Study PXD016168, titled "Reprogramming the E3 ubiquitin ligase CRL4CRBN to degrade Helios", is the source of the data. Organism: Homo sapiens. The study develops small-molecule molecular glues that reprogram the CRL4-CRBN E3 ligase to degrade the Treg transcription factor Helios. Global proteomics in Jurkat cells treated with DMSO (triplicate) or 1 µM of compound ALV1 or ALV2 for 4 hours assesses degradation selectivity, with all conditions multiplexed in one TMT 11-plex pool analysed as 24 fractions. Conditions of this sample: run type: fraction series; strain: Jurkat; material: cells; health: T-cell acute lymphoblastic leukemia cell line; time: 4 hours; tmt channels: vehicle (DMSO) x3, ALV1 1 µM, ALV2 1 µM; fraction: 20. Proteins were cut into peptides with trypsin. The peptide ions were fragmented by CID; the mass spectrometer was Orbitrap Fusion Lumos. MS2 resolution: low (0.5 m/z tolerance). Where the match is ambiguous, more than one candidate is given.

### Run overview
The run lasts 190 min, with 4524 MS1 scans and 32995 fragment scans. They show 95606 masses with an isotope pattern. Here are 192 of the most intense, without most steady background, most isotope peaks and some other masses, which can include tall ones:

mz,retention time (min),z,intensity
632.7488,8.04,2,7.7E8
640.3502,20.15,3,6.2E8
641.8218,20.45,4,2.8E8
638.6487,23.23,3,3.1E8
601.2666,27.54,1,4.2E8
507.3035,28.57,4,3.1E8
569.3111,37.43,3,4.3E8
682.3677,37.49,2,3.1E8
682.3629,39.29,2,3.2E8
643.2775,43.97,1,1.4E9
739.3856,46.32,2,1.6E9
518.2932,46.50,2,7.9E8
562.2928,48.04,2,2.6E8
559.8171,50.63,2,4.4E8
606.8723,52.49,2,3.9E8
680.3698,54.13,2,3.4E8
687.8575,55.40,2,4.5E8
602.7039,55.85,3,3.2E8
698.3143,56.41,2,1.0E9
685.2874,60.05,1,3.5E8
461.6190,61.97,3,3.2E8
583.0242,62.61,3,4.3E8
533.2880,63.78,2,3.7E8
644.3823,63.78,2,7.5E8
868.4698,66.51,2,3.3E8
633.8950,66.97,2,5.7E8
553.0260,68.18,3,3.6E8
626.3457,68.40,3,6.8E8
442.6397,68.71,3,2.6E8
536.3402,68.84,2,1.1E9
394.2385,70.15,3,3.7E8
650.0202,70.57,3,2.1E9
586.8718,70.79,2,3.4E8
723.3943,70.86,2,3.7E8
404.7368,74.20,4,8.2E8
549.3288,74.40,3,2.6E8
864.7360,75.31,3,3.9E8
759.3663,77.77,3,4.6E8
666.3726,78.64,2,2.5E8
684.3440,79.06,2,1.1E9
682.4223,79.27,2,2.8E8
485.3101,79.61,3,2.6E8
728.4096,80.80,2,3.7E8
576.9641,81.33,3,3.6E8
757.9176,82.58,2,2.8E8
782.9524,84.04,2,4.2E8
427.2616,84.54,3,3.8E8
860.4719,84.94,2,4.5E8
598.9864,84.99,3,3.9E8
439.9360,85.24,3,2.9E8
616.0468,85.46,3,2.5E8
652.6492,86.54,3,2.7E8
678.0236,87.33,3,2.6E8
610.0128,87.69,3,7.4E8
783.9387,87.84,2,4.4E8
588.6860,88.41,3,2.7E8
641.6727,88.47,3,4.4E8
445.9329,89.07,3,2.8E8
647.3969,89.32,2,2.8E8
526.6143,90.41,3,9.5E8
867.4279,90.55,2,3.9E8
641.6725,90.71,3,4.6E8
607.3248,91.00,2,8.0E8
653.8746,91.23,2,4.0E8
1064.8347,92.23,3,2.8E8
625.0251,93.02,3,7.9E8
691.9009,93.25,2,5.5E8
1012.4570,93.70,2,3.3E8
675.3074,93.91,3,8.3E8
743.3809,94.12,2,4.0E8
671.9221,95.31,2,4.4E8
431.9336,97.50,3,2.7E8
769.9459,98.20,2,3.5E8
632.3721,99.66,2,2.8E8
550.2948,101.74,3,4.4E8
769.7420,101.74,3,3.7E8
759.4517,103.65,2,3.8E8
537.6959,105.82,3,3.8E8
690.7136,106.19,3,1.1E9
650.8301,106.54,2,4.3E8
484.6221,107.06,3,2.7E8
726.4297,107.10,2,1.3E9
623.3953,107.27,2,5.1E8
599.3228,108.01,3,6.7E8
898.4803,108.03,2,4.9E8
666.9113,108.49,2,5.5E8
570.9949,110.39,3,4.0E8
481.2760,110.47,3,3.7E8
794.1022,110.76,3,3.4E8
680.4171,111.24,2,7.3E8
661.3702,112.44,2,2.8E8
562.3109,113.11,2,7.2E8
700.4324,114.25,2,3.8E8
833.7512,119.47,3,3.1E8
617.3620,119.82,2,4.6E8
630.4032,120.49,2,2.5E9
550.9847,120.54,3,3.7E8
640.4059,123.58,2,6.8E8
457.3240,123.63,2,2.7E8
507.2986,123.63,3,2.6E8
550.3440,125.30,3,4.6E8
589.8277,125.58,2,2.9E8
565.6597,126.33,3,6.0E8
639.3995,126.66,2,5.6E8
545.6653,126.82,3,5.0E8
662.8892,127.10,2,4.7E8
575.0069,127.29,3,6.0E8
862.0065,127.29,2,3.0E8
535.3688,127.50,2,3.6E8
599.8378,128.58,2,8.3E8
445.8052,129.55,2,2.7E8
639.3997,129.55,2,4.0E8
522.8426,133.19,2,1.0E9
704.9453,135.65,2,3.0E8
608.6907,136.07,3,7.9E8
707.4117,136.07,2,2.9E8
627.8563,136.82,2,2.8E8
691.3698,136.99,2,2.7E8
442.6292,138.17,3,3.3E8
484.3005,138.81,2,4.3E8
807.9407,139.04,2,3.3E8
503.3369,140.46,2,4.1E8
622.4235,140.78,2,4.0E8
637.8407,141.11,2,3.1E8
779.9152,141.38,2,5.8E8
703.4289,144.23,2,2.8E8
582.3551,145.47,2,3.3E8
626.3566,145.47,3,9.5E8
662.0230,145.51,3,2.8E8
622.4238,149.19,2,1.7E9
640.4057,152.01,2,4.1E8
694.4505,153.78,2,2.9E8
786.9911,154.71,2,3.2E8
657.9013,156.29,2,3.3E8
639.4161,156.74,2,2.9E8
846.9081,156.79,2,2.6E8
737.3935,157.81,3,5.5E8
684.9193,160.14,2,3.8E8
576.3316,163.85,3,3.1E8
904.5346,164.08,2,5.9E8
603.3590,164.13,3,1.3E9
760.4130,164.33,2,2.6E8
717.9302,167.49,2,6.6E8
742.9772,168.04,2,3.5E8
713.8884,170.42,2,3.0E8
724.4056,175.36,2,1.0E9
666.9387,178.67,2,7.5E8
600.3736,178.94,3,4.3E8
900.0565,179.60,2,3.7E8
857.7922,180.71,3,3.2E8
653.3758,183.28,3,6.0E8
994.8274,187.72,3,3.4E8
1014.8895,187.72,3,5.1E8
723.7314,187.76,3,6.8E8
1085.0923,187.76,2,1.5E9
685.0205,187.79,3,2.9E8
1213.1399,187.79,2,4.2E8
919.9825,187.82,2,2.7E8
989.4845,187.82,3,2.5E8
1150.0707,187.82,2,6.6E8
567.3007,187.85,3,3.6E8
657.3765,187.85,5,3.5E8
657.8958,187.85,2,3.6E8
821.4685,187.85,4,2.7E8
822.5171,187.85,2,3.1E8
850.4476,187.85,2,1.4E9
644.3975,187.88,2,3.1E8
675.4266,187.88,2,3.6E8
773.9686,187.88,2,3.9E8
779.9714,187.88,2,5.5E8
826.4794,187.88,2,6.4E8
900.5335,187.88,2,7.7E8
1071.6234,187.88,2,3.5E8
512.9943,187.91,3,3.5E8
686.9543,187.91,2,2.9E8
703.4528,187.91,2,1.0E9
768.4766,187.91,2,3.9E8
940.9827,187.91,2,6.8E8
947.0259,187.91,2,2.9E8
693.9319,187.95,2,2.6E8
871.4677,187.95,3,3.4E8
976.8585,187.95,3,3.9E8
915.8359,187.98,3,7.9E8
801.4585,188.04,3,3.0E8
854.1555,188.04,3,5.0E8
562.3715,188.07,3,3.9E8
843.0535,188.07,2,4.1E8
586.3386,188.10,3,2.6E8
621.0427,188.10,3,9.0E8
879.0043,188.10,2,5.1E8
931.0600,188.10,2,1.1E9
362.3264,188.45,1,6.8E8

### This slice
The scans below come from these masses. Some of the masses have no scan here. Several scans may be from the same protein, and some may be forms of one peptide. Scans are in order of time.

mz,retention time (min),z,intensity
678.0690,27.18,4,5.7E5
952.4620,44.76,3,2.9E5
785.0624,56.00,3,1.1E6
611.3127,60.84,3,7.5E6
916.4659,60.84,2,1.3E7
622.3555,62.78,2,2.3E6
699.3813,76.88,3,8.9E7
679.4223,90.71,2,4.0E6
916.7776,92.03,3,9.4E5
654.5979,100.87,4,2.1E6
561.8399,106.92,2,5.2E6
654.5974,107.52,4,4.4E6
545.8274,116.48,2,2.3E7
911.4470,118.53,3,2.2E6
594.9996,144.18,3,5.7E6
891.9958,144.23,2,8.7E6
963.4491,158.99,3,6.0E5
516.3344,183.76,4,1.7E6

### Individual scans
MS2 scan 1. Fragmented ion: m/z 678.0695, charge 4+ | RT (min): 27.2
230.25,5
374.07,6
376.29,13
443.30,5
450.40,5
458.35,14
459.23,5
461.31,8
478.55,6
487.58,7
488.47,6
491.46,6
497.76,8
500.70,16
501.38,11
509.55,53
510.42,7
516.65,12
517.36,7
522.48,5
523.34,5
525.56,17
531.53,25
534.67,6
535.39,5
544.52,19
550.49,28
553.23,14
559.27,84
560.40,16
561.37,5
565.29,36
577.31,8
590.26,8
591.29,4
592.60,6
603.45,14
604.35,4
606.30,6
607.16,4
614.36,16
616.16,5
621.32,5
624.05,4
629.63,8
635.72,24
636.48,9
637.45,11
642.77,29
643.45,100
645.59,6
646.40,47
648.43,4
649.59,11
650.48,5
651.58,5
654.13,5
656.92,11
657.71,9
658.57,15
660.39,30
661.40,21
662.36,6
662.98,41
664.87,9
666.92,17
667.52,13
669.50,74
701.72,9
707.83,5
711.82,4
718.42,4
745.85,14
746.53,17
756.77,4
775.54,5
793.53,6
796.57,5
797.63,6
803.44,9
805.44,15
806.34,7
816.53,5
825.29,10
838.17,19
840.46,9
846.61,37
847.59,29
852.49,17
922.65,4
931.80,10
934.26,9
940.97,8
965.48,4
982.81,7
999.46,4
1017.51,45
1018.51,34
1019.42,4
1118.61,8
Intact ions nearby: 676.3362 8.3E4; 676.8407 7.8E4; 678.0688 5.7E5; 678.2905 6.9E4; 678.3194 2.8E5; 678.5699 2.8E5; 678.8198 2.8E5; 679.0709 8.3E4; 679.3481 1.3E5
Best candidate: [TMT6plex]-GSSVDAPPRPC[Carbamidomethyl]HTTPDSQFGTEH (confidence 99%)
Source protein: Extended synaptotagmin-1 (ESYT1, Q9BSJ8)
Annotation:
590.26: y5
805.44: y7
1017.51: y9
509.55: y9++
1118.61: y10
934.26: y16++
461.31: b3
745.85: b12++
796.57: b13++
531.53: b13+++
565.29: b14+++
664.87: b17+++
999.46: y9-H2O
806.34: y7 isotope
1018.51: y9 isotope

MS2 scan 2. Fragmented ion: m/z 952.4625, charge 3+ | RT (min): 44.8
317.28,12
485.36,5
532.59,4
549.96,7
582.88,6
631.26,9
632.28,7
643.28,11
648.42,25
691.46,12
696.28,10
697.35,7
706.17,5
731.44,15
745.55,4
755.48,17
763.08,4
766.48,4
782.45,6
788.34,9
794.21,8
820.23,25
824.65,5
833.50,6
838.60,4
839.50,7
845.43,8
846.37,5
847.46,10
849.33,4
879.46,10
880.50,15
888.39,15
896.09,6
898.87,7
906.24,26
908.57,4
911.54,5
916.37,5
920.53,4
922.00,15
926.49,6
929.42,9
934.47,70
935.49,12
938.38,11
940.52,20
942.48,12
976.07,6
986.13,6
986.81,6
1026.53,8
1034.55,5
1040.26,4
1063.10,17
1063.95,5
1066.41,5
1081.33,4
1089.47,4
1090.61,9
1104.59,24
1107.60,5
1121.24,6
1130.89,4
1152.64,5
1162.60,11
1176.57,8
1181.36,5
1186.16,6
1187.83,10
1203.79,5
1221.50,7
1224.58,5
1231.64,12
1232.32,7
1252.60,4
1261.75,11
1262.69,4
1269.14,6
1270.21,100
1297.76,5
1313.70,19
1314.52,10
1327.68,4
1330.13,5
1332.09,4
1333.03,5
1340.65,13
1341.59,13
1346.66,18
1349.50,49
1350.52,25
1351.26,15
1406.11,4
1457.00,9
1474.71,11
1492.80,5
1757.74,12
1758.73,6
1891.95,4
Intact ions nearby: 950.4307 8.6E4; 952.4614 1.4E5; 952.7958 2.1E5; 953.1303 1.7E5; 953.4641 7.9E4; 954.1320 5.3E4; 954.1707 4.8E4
Best candidate: [TMT6plex]-SPAFVGPGRPGEQPSPC[Carbamidomethyl]QEGSQGGSR (confidence 99%)
Source protein: Protein capicua homolog (CIC, Q96RK0)
Annotation:
648.42: y7
1162.60: y11
1346.66: y13
1474.71: y14
1757.74: y17
879.46: y17++
986.13: y19++
1034.55: y20++
1063.10: y21++
1186.16: y23++
1270.21: y25++
317.28: b1
485.36: b3
731.44: b5
942.48: b8
549.96: b9++
1252.60: b11
691.46: b12++
755.48: b13++
847.46: b15++
896.09: b16++
976.07: b17++
1040.26: b18++
1104.59: b19++
1176.57: b21++
1269.14: b23++
1297.76: b24++
1341.59: b25++
631.26: y7-NH3
888.39: y9-NH3
1492.80: b13-NH3
838.60: b15-H2O++
1231.64: b22-H2O++ or y12-H2O
1758.73: y17 isotope

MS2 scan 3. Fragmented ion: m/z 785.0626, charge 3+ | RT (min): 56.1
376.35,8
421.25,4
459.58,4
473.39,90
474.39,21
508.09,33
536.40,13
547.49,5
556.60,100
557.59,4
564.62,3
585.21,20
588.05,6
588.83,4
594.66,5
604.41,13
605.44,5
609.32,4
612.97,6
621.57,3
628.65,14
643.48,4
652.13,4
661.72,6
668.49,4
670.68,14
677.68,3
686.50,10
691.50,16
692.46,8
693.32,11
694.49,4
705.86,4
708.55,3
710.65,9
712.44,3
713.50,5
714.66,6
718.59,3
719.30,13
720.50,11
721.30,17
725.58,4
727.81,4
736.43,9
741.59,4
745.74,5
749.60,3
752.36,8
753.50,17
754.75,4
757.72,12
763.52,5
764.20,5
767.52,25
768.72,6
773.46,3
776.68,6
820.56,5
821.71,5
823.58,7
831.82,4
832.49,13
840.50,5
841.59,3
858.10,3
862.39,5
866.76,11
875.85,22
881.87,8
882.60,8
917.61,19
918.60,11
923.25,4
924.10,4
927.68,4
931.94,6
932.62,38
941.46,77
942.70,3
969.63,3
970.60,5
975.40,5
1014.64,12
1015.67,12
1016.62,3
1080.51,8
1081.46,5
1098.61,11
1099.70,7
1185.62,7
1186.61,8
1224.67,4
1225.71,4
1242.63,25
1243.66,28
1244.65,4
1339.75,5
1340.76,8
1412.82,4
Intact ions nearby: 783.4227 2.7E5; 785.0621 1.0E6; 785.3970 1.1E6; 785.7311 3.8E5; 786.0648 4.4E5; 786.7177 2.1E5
Best candidate: LYQGHLQEESGPPPESMPK[TMT6plex] (confidence 99%)
Source protein: Small ribosomal subunit protein mS40 (MRPS18B, Q9Y676)
Annotation:
376.35: y1
473.39: y2
604.41: y3
691.50: y4
820.56: y5
917.61: y6
1014.64: y7
508.09: y7++
556.60: y8++
585.21: y9++
628.65: y10++
757.72: y12++
712.44: b6
840.50: b7
969.63: b8
1098.61: b9
1185.62: b10
1242.63: b11
1339.75: b12
670.68: b12++
719.30: b13++
767.52: b14++
875.85: b16++
1224.67: b11-H2O
693.32: y17+++ or y11++
474.39: y2 isotope
605.44: y3 isotope
692.46: y4 isotope
841.59: b7 isotope
918.60: y6 isotope
1099.70: b9 isotope

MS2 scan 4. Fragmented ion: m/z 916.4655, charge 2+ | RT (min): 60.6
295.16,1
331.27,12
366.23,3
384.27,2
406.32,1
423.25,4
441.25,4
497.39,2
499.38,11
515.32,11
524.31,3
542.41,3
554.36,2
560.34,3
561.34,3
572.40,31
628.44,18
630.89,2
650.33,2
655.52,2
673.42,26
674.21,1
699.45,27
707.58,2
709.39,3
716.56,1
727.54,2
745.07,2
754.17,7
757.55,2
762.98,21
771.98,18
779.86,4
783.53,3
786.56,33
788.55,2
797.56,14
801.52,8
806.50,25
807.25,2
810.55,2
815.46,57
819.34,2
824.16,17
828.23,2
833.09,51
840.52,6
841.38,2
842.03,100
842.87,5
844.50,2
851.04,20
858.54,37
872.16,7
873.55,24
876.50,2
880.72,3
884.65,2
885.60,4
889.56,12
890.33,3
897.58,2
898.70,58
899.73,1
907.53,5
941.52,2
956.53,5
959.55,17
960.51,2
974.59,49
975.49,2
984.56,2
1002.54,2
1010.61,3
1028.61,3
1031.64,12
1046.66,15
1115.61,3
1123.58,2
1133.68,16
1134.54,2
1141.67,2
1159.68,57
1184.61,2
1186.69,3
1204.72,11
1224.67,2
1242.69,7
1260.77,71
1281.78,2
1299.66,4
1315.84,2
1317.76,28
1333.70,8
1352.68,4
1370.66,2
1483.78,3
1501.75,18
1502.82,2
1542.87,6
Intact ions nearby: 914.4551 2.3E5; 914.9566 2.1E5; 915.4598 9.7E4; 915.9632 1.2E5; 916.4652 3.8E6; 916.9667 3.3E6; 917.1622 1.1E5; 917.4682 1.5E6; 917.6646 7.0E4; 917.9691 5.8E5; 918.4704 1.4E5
Best candidate: [TMT6plex]-TPAEASSTGQTGPQSAL (confidence 99%)
Source protein: Small ribosomal subunit protein mS40 (MRPS18B, Q9Y676)
Annotation:
515.32: y5
572.40: y6
673.42: y7
801.52: y8
858.54: y9
959.55: y10
1046.66: y11
1133.68: y12
1204.72: y13
1333.70: y14
1501.75: y16
331.27: b1
499.38: b3
628.44: b4
699.45: b5
786.56: b6
873.55: b7
974.59: b8
1031.64: b9
1159.68: b10
1260.77: b11
1317.76: b12
1542.87: b14
655.52: y7-H2O
783.53: y8-H2O
840.52: y9-H2O
941.52: y10-H2O
1028.61: y11-H2O
1115.61: y12-H2O
1186.69: y13-H2O
1315.84: y14-H2O
1483.78: y16-H2O
956.53: b8-H2O
1141.67: b10-H2O
1242.69: b11-H2O
1299.66: b12-H2O
907.53: parent-H2O++
841.38: y9-H2O isotope
960.51: y10 isotope
975.49: b8 isotope
1134.54: y12 isotope
1502.82: y16 isotope

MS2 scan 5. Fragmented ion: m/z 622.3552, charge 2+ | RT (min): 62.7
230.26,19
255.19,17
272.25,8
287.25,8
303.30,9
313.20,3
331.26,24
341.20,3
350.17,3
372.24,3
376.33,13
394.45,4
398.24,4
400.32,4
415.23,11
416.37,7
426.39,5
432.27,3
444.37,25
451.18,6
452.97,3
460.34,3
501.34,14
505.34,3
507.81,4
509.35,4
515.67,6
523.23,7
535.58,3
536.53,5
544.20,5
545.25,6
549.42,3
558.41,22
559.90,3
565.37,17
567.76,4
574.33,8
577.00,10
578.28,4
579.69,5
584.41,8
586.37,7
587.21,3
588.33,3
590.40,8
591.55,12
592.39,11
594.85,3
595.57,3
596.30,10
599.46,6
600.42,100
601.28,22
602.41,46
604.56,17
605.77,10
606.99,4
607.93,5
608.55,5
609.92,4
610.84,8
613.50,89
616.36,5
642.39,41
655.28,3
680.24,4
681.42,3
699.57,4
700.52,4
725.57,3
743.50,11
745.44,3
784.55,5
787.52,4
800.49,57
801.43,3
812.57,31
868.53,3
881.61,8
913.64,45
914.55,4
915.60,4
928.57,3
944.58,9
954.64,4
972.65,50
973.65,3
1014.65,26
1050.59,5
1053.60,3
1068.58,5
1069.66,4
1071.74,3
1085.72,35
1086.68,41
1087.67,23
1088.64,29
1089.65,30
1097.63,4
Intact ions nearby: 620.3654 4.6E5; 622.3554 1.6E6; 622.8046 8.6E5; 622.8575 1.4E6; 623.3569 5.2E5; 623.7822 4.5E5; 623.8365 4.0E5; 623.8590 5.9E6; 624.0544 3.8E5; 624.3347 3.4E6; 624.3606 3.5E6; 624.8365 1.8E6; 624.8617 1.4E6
Best candidate: [TMT6plex]-TLGTPLC[Carbamidomethyl]PR (confidence 99%)
Source protein: WD repeat-containing protein 20 (WDR20, Q8TBZ3)
Annotation:
272.25: y2
432.27: y3
545.25: y4
642.39: y5
743.50: y6
800.49: y7
913.64: y8
331.26: b1
444.37: b2
501.34: b3
602.41: b4
699.57: b5
812.57: b6
972.65: b7
1069.66: b8
255.19: y2-NH3
415.23: y3-NH3
426.39: b2-H2O
584.41: b4-H2O
954.64: b7-H2O
303.30: a1
784.55: a6
944.58: a7
613.50: parent-H2O++
801.43: y7 isotope
914.55: y8 isotope
973.65: b7 isotope

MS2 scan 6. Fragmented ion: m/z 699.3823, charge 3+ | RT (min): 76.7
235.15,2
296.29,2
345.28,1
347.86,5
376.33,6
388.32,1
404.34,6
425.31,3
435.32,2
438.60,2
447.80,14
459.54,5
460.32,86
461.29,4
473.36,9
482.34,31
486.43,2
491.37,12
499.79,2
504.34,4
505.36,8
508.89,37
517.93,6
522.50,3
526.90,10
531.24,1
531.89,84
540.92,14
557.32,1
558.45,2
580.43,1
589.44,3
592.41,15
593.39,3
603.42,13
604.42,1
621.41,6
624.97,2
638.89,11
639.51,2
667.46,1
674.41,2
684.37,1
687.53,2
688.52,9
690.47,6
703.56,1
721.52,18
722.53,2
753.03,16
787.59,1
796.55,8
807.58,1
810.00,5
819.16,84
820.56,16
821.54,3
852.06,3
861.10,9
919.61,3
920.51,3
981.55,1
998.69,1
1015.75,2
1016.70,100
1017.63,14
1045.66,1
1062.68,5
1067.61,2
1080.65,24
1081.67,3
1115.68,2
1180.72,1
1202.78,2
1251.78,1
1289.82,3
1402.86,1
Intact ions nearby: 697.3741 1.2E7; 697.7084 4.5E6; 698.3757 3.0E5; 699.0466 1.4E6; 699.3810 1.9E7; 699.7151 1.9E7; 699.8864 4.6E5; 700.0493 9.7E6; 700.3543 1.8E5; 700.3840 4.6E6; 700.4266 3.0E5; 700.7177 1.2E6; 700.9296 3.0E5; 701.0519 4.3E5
Best candidate: [TMT6plex]-DDPHLSSVPVVESEK[TMT6plex] (confidence 99%)
Source protein: Spliceosome-associated protein CWC27 homolog (CWC27, Q6UX04)
Annotation:
376.33: y1
505.36: y2
592.41: y3
721.52: y4
820.56: y5
919.61: y6
1016.70: y7
508.89: y7++
1115.68: y8
1202.78: y9
1289.82: y10
1402.86: y11
819.16: y13++
345.28: b1
460.32: b2
557.32: b3
347.86: b4++
404.34: b5++
447.80: b6++
981.55: b7
491.37: b7++
1080.65: b8
540.92: b8++
589.44: b9++
638.89: b10++
688.52: b11++
753.03: b12++
796.55: b13++
861.10: b14++
810.00: y13-H2O++
482.34: b7-H2O++
1062.68: b8-H2O
531.89: b8-H2O++
852.06: b14-H2O++
461.29: b2 isotope
593.39: y3 isotope
722.53: y4 isotope
821.54: y5 isotope
1017.63: y7 isotope
1081.67: b8 isotope

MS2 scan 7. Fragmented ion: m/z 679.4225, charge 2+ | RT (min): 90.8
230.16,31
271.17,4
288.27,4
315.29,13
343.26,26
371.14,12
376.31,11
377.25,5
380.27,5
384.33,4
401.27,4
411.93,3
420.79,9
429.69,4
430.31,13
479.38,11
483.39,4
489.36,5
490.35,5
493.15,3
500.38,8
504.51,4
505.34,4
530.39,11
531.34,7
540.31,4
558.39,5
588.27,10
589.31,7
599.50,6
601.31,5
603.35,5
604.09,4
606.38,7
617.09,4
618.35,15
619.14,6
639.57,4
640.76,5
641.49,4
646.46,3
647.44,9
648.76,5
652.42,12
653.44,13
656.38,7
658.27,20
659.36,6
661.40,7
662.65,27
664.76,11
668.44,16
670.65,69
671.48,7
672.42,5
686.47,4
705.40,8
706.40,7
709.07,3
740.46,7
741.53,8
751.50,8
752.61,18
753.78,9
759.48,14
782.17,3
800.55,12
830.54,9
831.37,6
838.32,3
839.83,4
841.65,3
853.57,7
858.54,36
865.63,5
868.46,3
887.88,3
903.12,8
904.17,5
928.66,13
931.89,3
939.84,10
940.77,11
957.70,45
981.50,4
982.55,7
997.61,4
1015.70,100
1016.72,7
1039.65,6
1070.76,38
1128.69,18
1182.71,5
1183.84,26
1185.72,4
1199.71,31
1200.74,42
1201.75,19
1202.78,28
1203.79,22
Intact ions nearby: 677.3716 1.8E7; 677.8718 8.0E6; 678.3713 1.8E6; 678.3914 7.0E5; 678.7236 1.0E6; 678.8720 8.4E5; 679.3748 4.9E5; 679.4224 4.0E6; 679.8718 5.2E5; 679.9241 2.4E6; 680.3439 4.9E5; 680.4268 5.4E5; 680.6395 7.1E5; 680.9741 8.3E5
Best candidate: [TMT6plex]-ISQNSVVIIR (confidence 99%)
Source protein: ATP-dependent RNA helicase A (DHX9, Q08211)
Annotation:
288.27: y2
500.38: y4
599.50: y5
686.47: y6
800.55: y7
928.66: y8
1015.70: y9
343.26: b1
430.31: b2
558.39: b3
759.48: b5
858.54: b6
957.70: b7
1070.76: b8
1183.84: b9
384.33: y3-NH3
483.39: y4-NH3
997.61: y9-H2O
741.53: b5-H2O
315.29: a1
530.39: a3
830.54: a6
670.65: parent-H2O++
1016.72: y9 isotope

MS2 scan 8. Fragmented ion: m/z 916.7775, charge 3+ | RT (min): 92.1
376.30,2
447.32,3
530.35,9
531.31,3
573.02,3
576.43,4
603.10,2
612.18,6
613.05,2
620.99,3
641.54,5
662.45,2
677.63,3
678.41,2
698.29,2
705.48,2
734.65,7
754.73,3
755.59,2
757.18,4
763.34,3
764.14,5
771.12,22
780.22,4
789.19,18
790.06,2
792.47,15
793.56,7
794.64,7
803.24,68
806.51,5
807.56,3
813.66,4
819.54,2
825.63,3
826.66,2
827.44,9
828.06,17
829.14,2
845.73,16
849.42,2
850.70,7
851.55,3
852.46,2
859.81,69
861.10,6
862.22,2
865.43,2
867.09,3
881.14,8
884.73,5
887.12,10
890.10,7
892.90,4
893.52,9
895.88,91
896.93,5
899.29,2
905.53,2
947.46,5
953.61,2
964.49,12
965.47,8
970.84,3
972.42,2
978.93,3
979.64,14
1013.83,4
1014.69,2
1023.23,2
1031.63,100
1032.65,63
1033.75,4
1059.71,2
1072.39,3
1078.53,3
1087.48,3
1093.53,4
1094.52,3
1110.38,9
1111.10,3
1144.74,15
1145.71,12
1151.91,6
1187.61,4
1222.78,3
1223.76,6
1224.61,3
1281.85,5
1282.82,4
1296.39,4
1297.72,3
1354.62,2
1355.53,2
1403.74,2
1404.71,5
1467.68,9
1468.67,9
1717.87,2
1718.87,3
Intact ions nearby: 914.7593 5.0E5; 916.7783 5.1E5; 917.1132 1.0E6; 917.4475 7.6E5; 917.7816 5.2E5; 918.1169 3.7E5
Best candidate: [TMT6plex]-NADFDGDEM[Oxidation]NLHLPQTEEAK[TMT6plex] (confidence 99%)
Source protein: DNA-directed RNA polymerase III subunit RPC1 (POLR3A, O14802)
Annotation:
376.30: y1
447.32: y2
576.43: y3
705.48: y4
806.51: y5
1031.63: y7
1144.74: y8
1281.85: y9
1110.38: y17++
530.35: b3
792.47: b5
849.42: b6
964.49: b7
1093.53: b8
1354.62: b10
1467.68: b11
803.24: b12++
1717.87: b13
859.81: b13++
947.46: b7-NH3
531.31: b3 isotope
793.56: b5 isotope
807.56: y5 isotope
965.47: b7 isotope
1032.65: y7 isotope
1094.52: b8 isotope
1145.71: y8 isotope
1282.82: y9 isotope
1468.67: b11 isotope

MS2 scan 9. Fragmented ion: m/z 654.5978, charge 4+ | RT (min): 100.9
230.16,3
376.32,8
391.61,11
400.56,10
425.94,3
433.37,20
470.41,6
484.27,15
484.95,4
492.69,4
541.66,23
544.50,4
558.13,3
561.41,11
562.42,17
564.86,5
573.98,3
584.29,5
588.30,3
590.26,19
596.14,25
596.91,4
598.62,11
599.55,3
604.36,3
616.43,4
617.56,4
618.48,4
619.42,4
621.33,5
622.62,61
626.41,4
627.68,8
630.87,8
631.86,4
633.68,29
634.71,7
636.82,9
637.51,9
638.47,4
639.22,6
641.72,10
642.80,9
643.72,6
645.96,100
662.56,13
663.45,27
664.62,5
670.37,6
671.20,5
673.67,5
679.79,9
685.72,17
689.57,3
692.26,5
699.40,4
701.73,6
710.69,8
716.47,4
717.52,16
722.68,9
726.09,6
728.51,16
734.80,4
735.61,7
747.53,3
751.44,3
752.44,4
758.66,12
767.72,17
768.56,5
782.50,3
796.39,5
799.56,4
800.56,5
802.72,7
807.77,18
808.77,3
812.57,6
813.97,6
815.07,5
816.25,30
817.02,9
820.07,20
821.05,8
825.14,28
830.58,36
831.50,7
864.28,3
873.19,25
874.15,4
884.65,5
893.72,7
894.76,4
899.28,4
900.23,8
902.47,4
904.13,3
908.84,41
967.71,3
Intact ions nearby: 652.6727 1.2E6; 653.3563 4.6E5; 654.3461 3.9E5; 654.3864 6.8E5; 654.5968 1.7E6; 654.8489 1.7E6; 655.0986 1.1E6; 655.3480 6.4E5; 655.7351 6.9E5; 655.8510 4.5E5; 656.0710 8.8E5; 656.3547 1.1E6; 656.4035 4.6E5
Best candidate: [TMT6plex]-LC[Carbamidomethyl]LTLHN[Deamidated]NEGSYLAHTQGK[TMT6plex] (confidence 55%); or [TMT6plex]-LC[Carbamidomethyl]LTLHNN[Deamidated]EGSYLAHTQGK[TMT6plex] (confidence 30%); or [TMT6plex]-LC[Carbamidomethyl]LTLHNNEGSYLAHTQ[Deamidated]GK[TMT6plex] (confidence 15%)
Localization is not certain.
Source protein: Splicing factor 3A subunit 2 (SF3A2, Q15428)
Annotation, taking the likeliest candidate:
376.32: y1
433.37: y2
561.41: y3
662.56: y4
799.56: y5
400.56: y5++
645.96: y10++
767.72: y12++
825.14: y13++
596.14: y14+++
616.43: b3
717.52: b4
830.58: b5
967.71: b6
484.27: b6++
663.45: b9++
908.84: b14++
900.23: b14-H2O++
758.66: y18+++ or y12-H2O++
831.50: b5 isotope

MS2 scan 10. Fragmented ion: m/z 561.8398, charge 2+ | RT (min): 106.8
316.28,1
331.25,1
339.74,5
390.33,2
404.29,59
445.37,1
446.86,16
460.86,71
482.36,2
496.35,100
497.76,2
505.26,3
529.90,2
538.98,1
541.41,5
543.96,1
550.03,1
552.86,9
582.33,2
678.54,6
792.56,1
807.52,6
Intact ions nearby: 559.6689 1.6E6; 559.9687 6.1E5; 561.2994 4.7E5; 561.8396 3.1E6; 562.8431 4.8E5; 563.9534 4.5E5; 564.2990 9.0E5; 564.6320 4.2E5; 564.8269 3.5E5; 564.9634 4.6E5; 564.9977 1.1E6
Best candidate: [TMT6plex]-TPLHEIAL (confidence 99%)
Source protein: ATP-dependent RNA helicase A (DHX9, Q08211)
Annotation:
316.28: y3
541.41: b3
678.54: b4
807.52: b5
404.29: b5++
460.86: b6++
496.35: b7++
552.86: parent-H2O++

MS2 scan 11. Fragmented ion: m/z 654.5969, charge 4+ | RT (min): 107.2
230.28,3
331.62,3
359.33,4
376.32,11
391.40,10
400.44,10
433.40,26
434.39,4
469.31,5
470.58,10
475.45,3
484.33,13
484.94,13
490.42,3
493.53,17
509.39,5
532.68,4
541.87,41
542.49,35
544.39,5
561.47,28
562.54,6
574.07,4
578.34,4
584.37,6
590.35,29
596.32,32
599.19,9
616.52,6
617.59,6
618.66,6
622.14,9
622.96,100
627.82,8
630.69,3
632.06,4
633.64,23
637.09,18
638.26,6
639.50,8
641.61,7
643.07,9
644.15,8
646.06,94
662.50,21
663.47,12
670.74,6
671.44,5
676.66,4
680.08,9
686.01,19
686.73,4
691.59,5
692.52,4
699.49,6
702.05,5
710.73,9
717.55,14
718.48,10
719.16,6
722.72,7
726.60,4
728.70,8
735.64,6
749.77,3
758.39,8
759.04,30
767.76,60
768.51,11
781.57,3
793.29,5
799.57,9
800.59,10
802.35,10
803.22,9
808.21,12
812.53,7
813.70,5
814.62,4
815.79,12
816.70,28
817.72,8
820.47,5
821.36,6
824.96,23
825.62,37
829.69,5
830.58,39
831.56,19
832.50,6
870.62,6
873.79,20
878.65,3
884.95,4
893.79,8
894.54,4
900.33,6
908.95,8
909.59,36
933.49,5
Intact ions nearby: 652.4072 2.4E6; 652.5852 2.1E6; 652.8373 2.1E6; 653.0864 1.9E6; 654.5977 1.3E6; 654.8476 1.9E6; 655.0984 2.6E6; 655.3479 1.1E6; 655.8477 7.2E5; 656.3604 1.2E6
Best candidate: [TMT6plex]-LC[Carbamidomethyl]LTLHN[Deamidated]NEGSYLAHTQGK[TMT6plex] (confidence 85%); or [TMT6plex]-LC[Carbamidomethyl]LTLHNN[Deamidated]EGSYLAHTQGK[TMT6plex] (confidence 15%)
Localization is not certain.
Source protein: Splicing factor 3A subunit 2 (SF3A2, Q15428)
Annotation, taking the likeliest candidate:
376.32: y1
433.40: y2
561.47: y3
662.50: y4
799.57: y5
400.44: y5++
870.62: y6
646.06: y10++
710.73: y11++
767.76: y12++
824.96: y13++
596.32: y14+++
616.52: b3
717.55: b4
830.58: b5
484.33: b6++
541.87: b7++
599.19: b8++
873.79: b13++
908.95: b14++
781.57: y5-H2O
812.53: b5-H2O
434.39: y2 isotope
562.54: y3 isotope
831.56: b5 isotope

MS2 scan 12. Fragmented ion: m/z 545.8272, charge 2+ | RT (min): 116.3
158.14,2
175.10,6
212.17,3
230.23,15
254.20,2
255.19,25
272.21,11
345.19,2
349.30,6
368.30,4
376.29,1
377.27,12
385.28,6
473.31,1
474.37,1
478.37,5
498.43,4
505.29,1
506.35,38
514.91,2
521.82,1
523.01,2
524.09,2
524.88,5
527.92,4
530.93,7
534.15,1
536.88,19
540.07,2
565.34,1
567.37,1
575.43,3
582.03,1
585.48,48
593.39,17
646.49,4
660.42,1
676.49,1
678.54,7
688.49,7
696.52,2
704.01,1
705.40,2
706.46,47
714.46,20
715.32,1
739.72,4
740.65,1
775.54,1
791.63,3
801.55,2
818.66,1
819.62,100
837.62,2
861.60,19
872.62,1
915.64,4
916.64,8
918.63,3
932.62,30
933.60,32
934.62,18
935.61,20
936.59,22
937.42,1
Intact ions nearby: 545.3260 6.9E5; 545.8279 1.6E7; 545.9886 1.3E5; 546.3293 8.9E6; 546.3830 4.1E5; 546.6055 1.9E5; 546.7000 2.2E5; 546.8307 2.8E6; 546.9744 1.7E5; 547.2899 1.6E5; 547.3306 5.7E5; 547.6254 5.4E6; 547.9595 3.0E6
Best candidate: [TMT6plex]-FESILPR (confidence 99%)
Source protein: ATP-dependent RNA helicase A (DHX9, Q08211)
Annotation:
175.10: y1
272.21: y2
385.28: y3
498.43: y4
585.48: y5
714.46: y6
377.27: b1
506.35: b2
593.39: b3
706.46: b4
819.62: b5
916.64: b6
255.19: y2-NH3
368.30: y3-NH3
696.52: y6-H2O
575.43: b3-H2O
688.49: b4-H2O
349.30: a1
478.37: a2
678.54: a4
791.63: a5
536.88: parent-H2O++
715.32: y6 isotope

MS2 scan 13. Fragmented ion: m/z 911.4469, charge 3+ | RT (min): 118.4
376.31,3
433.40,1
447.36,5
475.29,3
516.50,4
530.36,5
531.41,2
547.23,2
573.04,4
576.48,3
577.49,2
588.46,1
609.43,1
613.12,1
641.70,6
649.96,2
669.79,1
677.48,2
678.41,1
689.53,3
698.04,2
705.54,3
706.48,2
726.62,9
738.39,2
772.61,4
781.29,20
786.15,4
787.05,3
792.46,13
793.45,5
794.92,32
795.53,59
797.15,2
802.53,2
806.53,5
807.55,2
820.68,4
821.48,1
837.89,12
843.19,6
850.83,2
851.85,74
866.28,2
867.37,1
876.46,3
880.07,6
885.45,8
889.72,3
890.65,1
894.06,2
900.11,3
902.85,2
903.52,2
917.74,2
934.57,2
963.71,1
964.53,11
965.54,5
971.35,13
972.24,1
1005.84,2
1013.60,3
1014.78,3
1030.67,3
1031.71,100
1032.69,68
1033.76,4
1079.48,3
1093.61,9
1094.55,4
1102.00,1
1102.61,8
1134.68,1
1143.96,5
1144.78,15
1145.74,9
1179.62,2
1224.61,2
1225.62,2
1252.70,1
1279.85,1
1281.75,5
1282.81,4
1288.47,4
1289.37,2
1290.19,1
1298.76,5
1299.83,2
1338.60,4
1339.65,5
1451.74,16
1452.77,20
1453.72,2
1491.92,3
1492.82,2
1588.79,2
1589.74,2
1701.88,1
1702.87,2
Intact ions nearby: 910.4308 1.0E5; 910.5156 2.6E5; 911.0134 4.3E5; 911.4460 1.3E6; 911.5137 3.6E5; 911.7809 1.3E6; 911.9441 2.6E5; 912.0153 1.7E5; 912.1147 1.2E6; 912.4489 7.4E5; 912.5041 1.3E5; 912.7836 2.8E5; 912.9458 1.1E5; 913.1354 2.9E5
Against scan 8, this peptide measures about 15.99 Da lighter. The peaks in common include scan 8's y1, y2, y3, y4, y5, y7, y8 and y9. Moved by the same mass, divided by the ion's charge: scan 8's b10 to 1338.60, b11 to 1451.74, b12++ to 794.92, b13 to 1701.88, b13++ to 851.85.
Best candidate: [TMT6plex]-NADFDGDEMNLHLPQTEEAK[TMT6plex] (confidence 99%)
Source protein: DNA-directed RNA polymerase III subunit RPC1 (POLR3A, O14802)
Annotation:
376.31: y1
447.36: y2
576.48: y3
705.54: y4
806.53: y5
1031.71: y7
516.50: y7++
1144.78: y8
573.04: y8++
1281.75: y9
820.68: y12++
885.45: y13++
971.35: y15++
530.36: b3
677.48: b4
792.46: b5
964.53: b7
1093.61: b8
1224.61: b9
1338.60: b10
1451.74: b11
726.62: b11++
1588.79: b12
794.92: b12++
1701.88: b13
851.85: b13++
900.11: b14++
1013.60: y7-H2O
1491.92: y11-NH3
531.41: b3 isotope
706.48: y4 isotope
793.45: b5 isotope
807.55: y5 isotope
965.54: b7 isotope
1032.69: y7 isotope
1094.55: b8 isotope
1145.74: y8 isotope
1282.81: y9 isotope
1492.82: y11-NH3 isotope
1589.74: b12 isotope

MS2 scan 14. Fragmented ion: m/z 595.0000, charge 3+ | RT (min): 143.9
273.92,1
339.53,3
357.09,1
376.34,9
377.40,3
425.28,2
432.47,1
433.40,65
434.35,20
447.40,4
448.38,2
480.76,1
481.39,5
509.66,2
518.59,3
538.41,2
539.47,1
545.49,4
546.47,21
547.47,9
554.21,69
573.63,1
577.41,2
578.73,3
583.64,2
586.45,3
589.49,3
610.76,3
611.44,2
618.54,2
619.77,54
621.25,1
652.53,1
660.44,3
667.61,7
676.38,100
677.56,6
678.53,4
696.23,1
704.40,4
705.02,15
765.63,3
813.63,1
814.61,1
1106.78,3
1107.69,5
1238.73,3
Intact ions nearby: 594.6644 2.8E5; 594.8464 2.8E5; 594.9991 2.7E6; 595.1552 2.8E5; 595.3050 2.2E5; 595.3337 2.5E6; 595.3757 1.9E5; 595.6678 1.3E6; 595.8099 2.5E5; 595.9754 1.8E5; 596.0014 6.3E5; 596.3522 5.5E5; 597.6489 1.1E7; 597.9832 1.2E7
Best candidate: [TMT6plex]-LFQSDTNAMLGK[TMT6plex] (confidence 99%)
Source protein: YEATS domain-containing protein 4 (YEATS4, O95619)
Annotation:
376.34: y1
433.40: y2
546.47: y3
339.53: y4++
583.64: y9++
518.59: b7++
1106.78: b8
554.21: b8++
619.77: b9++
704.40: b11++
660.44: y4-NH3
377.40: y1 isotope
434.35: y2 isotope
547.47: y3 isotope

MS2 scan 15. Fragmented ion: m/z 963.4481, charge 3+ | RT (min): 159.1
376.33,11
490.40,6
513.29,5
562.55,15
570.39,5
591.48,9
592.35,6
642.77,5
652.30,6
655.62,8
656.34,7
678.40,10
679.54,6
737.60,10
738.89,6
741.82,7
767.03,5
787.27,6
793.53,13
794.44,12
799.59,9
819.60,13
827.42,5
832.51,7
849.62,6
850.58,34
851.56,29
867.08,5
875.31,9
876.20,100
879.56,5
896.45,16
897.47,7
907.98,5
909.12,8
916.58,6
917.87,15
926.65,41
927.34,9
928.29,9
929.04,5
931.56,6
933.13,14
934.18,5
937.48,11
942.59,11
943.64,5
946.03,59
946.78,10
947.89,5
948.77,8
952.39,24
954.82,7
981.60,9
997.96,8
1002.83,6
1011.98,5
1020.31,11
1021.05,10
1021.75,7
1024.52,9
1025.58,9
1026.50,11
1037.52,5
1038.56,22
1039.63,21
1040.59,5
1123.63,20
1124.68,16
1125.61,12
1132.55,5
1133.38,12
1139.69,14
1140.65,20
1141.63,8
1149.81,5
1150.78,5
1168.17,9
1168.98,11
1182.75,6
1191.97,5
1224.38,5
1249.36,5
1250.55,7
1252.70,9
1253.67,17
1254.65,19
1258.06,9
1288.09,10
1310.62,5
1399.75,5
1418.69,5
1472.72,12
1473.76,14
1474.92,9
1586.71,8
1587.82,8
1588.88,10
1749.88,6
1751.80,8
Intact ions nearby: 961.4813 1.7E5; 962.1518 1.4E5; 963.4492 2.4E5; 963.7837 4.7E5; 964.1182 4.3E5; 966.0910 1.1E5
Best candidate: [TMT6plex]-FMC[Carbamidomethyl]EVQVEGYNYTGMGN[Deamidated]STNK[TMT6plex] (confidence 85%); or [TMT6plex]-FMC[Carbamidomethyl]EVQVEGYNYTGMGNSTN[Deamidated]K[TMT6plex] (confidence 10%)
Localization is not certain.
Source protein: ATP-dependent RNA helicase A (DHX9, Q08211)
Annotation, taking the likeliest candidate:
376.33: y1
490.40: y2
591.48: y3
678.40: y4
793.53: y5
850.58: y6
981.60: y7
1038.56: y8
1139.69: y9
570.39: y9++
933.13: y15++
896.45: b5
1024.52: b6
1123.63: b7
1252.70: b8
1472.72: b10
1586.71: b11
1749.88: b12
1020.31: b15++
832.51: y6-H2O
1399.75: y11-NH3
1037.52: y17-H2O++
1140.65: b18-H2O++
897.47: b5 isotope
1124.68: b7 isotope
1587.82: b11 isotope

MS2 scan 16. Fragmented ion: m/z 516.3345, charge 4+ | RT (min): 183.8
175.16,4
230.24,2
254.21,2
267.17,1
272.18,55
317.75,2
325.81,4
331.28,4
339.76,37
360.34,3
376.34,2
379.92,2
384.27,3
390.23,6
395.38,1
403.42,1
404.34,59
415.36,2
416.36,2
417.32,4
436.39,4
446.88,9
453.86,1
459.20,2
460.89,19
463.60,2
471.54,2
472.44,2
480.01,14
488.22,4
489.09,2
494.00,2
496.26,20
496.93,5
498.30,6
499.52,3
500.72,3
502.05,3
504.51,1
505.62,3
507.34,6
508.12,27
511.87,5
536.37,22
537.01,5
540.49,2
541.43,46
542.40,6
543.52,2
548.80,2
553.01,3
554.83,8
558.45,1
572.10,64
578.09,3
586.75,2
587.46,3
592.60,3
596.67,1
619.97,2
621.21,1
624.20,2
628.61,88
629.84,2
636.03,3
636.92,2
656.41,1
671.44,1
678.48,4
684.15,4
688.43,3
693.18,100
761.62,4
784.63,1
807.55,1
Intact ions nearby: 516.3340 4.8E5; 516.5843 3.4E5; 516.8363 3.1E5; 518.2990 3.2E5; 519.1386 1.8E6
Against scan 10, this peptide measures about 939.64 Da heavier. The peaks in common include scan 10's b3, b4, b5++, b6++ and b7++.
Best candidate: [TMT6plex]-TPLHEIALSIK[TMT6plex]LLR (confidence 99%)
Source protein: ATP-dependent RNA helicase A (DHX9, Q08211)
Annotation:
175.16: y1
480.01: y6++
536.37: y7++
572.10: y8++
628.61: y9++
693.18: y10++
761.62: y11++
508.12: y11+++
331.28: b1
541.43: b3
678.48: b4
339.76: b4++
404.34: b5++
460.89: b6++
496.26: b7++
553.01: b8++
542.40: b3 isotope

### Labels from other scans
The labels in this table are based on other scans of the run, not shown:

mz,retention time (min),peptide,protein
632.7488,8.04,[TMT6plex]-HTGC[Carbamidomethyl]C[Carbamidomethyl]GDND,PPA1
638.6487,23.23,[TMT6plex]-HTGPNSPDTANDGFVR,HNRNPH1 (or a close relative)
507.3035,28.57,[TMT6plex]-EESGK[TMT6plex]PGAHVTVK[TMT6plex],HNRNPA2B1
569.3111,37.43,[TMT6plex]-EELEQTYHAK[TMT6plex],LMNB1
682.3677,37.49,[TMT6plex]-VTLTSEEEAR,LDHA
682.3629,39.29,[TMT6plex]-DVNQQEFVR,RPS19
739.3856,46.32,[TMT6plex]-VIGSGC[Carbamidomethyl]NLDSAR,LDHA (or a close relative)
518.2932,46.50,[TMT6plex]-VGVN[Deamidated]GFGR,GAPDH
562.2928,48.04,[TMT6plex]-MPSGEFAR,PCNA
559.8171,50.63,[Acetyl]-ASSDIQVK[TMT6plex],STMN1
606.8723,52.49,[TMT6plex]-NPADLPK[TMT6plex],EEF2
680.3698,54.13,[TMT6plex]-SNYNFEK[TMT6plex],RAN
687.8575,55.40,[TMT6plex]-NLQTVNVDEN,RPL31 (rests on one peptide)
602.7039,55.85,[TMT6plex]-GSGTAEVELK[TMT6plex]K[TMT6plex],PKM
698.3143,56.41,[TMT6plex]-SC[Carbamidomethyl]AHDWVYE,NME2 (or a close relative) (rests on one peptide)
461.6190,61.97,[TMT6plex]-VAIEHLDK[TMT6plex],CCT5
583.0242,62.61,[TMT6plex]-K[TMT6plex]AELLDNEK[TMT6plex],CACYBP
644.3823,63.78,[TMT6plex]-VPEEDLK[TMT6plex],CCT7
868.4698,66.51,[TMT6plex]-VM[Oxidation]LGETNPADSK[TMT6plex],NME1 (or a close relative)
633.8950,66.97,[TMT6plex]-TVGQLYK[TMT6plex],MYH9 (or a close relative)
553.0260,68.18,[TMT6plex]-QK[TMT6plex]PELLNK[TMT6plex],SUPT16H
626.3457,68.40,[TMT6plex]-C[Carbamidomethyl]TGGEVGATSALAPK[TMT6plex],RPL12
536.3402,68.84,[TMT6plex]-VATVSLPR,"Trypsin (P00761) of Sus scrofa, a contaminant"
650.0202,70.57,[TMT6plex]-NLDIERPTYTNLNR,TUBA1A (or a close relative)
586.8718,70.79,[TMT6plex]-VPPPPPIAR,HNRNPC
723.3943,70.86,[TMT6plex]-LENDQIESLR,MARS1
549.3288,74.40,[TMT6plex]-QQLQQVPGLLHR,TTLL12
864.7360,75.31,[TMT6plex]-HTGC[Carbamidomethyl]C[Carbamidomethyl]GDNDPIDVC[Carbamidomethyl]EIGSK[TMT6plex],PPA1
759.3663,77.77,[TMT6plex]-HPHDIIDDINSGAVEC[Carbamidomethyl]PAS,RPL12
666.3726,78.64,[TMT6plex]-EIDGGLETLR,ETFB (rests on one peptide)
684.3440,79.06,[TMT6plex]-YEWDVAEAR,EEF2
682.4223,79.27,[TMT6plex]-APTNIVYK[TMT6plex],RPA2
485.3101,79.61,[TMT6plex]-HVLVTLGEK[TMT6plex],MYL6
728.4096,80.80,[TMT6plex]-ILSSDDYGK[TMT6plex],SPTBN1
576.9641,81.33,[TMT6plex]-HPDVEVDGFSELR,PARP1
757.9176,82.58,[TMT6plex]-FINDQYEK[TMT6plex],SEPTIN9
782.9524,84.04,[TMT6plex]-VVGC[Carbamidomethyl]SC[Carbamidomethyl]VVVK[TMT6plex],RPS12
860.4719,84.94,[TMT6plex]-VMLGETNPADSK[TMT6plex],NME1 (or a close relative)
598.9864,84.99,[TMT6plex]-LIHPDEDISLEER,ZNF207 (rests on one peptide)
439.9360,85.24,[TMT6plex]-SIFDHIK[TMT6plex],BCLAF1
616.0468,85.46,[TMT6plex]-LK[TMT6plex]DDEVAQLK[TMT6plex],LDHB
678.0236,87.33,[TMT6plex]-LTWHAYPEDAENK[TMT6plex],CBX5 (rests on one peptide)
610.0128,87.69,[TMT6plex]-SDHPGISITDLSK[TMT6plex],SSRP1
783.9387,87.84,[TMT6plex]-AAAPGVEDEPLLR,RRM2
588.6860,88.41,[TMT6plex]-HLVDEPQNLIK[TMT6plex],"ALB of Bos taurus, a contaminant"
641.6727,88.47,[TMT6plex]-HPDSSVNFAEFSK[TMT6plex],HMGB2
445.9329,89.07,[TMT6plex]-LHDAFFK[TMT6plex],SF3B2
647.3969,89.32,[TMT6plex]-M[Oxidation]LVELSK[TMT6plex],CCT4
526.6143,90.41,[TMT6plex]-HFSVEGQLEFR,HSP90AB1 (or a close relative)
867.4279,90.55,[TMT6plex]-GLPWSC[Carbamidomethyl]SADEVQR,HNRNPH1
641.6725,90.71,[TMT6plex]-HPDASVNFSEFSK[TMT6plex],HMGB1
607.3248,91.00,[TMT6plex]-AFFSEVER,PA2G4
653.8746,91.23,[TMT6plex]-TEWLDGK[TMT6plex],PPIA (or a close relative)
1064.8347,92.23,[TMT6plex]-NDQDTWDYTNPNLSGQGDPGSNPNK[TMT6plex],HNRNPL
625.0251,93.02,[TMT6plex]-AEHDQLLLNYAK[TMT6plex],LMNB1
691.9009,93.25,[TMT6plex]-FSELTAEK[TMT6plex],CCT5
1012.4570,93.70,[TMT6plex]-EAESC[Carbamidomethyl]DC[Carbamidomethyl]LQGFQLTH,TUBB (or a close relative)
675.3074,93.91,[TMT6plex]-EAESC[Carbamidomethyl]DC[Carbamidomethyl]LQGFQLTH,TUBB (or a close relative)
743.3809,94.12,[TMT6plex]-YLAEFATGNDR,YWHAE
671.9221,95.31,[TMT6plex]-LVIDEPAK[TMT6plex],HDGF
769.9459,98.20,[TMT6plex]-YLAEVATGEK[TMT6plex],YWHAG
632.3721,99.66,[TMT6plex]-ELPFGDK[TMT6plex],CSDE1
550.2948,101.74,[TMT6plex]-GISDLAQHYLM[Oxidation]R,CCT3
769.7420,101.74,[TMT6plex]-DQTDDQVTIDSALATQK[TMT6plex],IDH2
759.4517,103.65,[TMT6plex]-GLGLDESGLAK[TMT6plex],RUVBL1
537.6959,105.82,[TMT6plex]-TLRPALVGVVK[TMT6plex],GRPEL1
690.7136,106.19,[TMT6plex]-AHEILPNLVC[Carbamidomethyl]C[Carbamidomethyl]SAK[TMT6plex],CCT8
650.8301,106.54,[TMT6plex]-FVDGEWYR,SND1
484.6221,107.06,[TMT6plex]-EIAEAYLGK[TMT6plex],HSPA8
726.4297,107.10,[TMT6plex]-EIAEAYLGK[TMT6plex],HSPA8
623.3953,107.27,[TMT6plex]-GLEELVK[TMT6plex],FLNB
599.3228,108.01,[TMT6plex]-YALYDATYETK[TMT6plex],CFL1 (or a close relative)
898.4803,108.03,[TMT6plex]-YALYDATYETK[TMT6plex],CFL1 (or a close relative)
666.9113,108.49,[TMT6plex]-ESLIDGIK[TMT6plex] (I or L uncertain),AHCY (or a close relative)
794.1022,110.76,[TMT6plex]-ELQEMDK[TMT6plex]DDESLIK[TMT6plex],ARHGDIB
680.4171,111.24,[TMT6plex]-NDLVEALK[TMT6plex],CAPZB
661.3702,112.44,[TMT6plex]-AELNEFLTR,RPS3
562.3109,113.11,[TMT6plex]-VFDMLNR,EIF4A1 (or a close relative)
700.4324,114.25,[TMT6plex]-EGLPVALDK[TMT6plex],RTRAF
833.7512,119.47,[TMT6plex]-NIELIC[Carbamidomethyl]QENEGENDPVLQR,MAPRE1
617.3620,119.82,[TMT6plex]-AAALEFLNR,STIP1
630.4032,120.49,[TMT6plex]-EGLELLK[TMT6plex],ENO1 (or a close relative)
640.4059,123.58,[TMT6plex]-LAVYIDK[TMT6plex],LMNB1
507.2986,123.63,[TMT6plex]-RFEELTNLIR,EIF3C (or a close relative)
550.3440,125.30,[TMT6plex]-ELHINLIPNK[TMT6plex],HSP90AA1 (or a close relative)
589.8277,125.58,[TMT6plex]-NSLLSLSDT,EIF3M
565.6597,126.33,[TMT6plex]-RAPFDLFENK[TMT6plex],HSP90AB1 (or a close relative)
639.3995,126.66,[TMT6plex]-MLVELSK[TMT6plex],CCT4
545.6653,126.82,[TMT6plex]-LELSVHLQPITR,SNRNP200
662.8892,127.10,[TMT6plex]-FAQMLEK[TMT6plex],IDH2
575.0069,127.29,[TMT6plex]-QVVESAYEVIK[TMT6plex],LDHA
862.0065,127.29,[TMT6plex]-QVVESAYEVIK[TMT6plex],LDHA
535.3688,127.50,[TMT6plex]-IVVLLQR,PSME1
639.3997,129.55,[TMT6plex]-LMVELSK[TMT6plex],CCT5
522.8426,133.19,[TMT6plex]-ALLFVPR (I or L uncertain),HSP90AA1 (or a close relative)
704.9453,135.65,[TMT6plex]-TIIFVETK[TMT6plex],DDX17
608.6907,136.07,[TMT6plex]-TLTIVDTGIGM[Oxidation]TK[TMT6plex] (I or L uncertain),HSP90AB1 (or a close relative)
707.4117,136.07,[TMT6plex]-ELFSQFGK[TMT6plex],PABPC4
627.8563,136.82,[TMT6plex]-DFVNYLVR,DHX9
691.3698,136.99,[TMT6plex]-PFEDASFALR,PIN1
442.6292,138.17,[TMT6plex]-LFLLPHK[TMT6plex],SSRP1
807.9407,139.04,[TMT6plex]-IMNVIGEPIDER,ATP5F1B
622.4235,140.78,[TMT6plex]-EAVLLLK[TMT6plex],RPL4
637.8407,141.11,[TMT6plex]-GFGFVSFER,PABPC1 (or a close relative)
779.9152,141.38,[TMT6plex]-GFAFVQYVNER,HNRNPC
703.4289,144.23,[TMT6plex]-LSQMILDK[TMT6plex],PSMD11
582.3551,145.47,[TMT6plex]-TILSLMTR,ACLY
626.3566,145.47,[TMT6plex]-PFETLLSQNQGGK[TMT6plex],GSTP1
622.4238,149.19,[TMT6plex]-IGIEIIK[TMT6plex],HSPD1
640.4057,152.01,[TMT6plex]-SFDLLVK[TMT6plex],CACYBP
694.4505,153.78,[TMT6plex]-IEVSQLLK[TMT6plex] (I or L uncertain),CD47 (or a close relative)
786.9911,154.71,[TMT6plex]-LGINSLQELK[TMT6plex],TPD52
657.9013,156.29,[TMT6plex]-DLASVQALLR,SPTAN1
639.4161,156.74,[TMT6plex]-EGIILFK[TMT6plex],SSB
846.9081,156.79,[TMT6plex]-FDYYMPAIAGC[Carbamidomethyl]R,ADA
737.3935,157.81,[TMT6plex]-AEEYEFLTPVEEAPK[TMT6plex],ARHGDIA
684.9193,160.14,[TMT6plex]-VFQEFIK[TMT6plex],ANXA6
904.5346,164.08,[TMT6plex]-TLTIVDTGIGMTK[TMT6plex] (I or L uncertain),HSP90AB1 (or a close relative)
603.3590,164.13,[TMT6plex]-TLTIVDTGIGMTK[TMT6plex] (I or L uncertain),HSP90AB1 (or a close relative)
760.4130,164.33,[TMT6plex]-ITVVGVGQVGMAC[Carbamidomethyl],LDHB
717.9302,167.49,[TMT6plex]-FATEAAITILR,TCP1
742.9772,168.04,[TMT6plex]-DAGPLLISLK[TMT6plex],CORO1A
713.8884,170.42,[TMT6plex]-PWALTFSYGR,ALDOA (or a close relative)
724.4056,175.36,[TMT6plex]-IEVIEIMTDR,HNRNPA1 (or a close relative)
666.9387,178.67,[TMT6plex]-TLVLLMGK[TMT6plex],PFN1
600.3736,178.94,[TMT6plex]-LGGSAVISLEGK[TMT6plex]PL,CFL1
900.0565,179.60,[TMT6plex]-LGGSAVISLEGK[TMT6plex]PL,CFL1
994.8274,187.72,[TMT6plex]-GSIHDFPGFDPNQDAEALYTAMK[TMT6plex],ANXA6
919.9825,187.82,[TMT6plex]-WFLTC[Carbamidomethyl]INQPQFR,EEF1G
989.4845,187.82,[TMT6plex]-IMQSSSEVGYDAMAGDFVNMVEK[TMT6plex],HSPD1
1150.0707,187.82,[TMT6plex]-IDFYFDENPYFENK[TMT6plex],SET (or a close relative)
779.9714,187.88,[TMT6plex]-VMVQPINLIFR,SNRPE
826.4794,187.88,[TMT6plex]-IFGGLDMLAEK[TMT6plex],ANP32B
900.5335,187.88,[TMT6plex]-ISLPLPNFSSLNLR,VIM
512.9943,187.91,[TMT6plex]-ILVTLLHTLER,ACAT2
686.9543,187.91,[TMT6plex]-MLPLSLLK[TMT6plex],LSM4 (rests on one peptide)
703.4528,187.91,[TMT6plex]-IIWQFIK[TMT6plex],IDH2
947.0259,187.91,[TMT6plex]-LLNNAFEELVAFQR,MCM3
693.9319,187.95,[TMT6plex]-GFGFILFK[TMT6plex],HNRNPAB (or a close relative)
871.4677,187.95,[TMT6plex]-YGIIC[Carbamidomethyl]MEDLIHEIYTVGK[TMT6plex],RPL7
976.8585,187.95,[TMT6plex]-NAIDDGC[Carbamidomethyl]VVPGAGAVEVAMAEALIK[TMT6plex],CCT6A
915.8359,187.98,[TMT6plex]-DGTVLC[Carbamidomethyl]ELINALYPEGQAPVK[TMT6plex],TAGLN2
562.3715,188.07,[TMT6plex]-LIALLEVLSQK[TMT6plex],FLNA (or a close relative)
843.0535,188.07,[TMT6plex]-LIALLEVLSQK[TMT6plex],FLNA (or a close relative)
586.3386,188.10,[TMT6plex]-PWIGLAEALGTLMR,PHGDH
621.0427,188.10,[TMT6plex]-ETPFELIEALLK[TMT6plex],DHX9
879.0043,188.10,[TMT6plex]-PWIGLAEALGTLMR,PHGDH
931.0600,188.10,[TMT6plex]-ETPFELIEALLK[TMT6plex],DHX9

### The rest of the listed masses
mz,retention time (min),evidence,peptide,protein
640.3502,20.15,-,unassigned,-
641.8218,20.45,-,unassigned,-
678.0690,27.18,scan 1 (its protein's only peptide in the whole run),[TMT6plex]-GSSVDAPPRPC[Carbamidomethyl]HTTPDSQFGTEH,ESYT1 (rests on one peptide)
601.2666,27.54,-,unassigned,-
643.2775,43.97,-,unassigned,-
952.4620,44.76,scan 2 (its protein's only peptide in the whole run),[TMT6plex]-SPAFVGPGRPGEQPSPC[Carbamidomethyl]QEGSQGGSR,CIC (rests on one peptide)
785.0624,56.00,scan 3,LYQGHLQEESGPPPESMPK[TMT6plex],MRPS18B
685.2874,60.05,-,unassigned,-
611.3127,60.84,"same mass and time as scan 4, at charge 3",[TMT6plex]-TPAEASSTGQTGPQSAL,MRPS18B
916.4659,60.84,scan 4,[TMT6plex]-TPAEASSTGQTGPQSAL,MRPS18B
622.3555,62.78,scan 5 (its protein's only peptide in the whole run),[TMT6plex]-TLGTPLC[Carbamidomethyl]PR,WDR20 (rests on one peptide)
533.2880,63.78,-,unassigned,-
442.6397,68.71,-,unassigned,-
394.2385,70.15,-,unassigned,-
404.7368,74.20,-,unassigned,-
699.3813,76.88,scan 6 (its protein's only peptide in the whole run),[TMT6plex]-DDPHLSSVPVVESEK[TMT6plex],CWC27 (rests on one peptide)
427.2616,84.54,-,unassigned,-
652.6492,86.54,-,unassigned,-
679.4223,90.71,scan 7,[TMT6plex]-ISQNSVVIIR,DHX9
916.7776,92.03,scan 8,[TMT6plex]-NADFDGDEM[Oxidation]NLHLPQTEEAK[TMT6plex],POLR3A
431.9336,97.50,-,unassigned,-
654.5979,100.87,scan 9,[TMT6plex]-LC[Carbamidomethyl]LTLHN[Deamidated]NEGSYLAHTQGK[TMT6plex] (site uncertain),SF3A2
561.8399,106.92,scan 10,[TMT6plex]-TPLHEIAL,DHX9
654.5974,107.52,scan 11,[TMT6plex]-LC[Carbamidomethyl]LTLHN[Deamidated]NEGSYLAHTQGK[TMT6plex] (site uncertain),SF3A2
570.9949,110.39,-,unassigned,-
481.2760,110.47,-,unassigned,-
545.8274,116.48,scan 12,[TMT6plex]-FESILPR,DHX9
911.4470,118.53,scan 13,[TMT6plex]-NADFDGDEMNLHLPQTEEAK[TMT6plex],POLR3A
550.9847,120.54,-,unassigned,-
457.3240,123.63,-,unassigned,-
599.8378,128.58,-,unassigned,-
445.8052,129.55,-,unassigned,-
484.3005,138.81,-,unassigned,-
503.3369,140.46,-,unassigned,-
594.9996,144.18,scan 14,[TMT6plex]-LFQSDTNAMLGK[TMT6plex],YEATS4
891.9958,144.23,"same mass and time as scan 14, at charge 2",[TMT6plex]-LFQSDTNAMLGK[TMT6plex],YEATS4
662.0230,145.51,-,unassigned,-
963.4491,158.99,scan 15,[TMT6plex]-FMC[Carbamidomethyl]EVQVEGYNYTGMGN[Deamidated]STNK[TMT6plex] (site uncertain),DHX9
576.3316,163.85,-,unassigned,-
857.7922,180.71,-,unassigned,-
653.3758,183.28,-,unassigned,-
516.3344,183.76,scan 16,[TMT6plex]-TPLHEIALSIK[TMT6plex]LLR,DHX9
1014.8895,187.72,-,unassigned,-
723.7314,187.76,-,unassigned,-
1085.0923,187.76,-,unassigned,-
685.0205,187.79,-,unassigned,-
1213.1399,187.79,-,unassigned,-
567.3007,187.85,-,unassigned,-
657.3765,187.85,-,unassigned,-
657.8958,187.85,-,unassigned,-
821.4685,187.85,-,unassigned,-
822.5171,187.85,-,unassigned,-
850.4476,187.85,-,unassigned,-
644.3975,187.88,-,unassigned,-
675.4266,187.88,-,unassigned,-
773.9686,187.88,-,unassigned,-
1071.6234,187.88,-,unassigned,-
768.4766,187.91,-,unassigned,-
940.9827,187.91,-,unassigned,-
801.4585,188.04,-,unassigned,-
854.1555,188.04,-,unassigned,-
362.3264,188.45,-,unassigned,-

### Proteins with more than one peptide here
- Scans 3 and 4: 2 peptides of Small ribosomal subunit protein mS40 (MRPS18B, Q9Y676). These scans cover residues 219-237 and 242-258 of its 258 residues.
- Scans 7, 10, 12, 15 and 16: 5 peptides of ATP-dependent RNA helicase A (DHX9, Q08211). These scans cover residues 34-54, 401-410, 475-481 and 796-809 of its 1270 residues.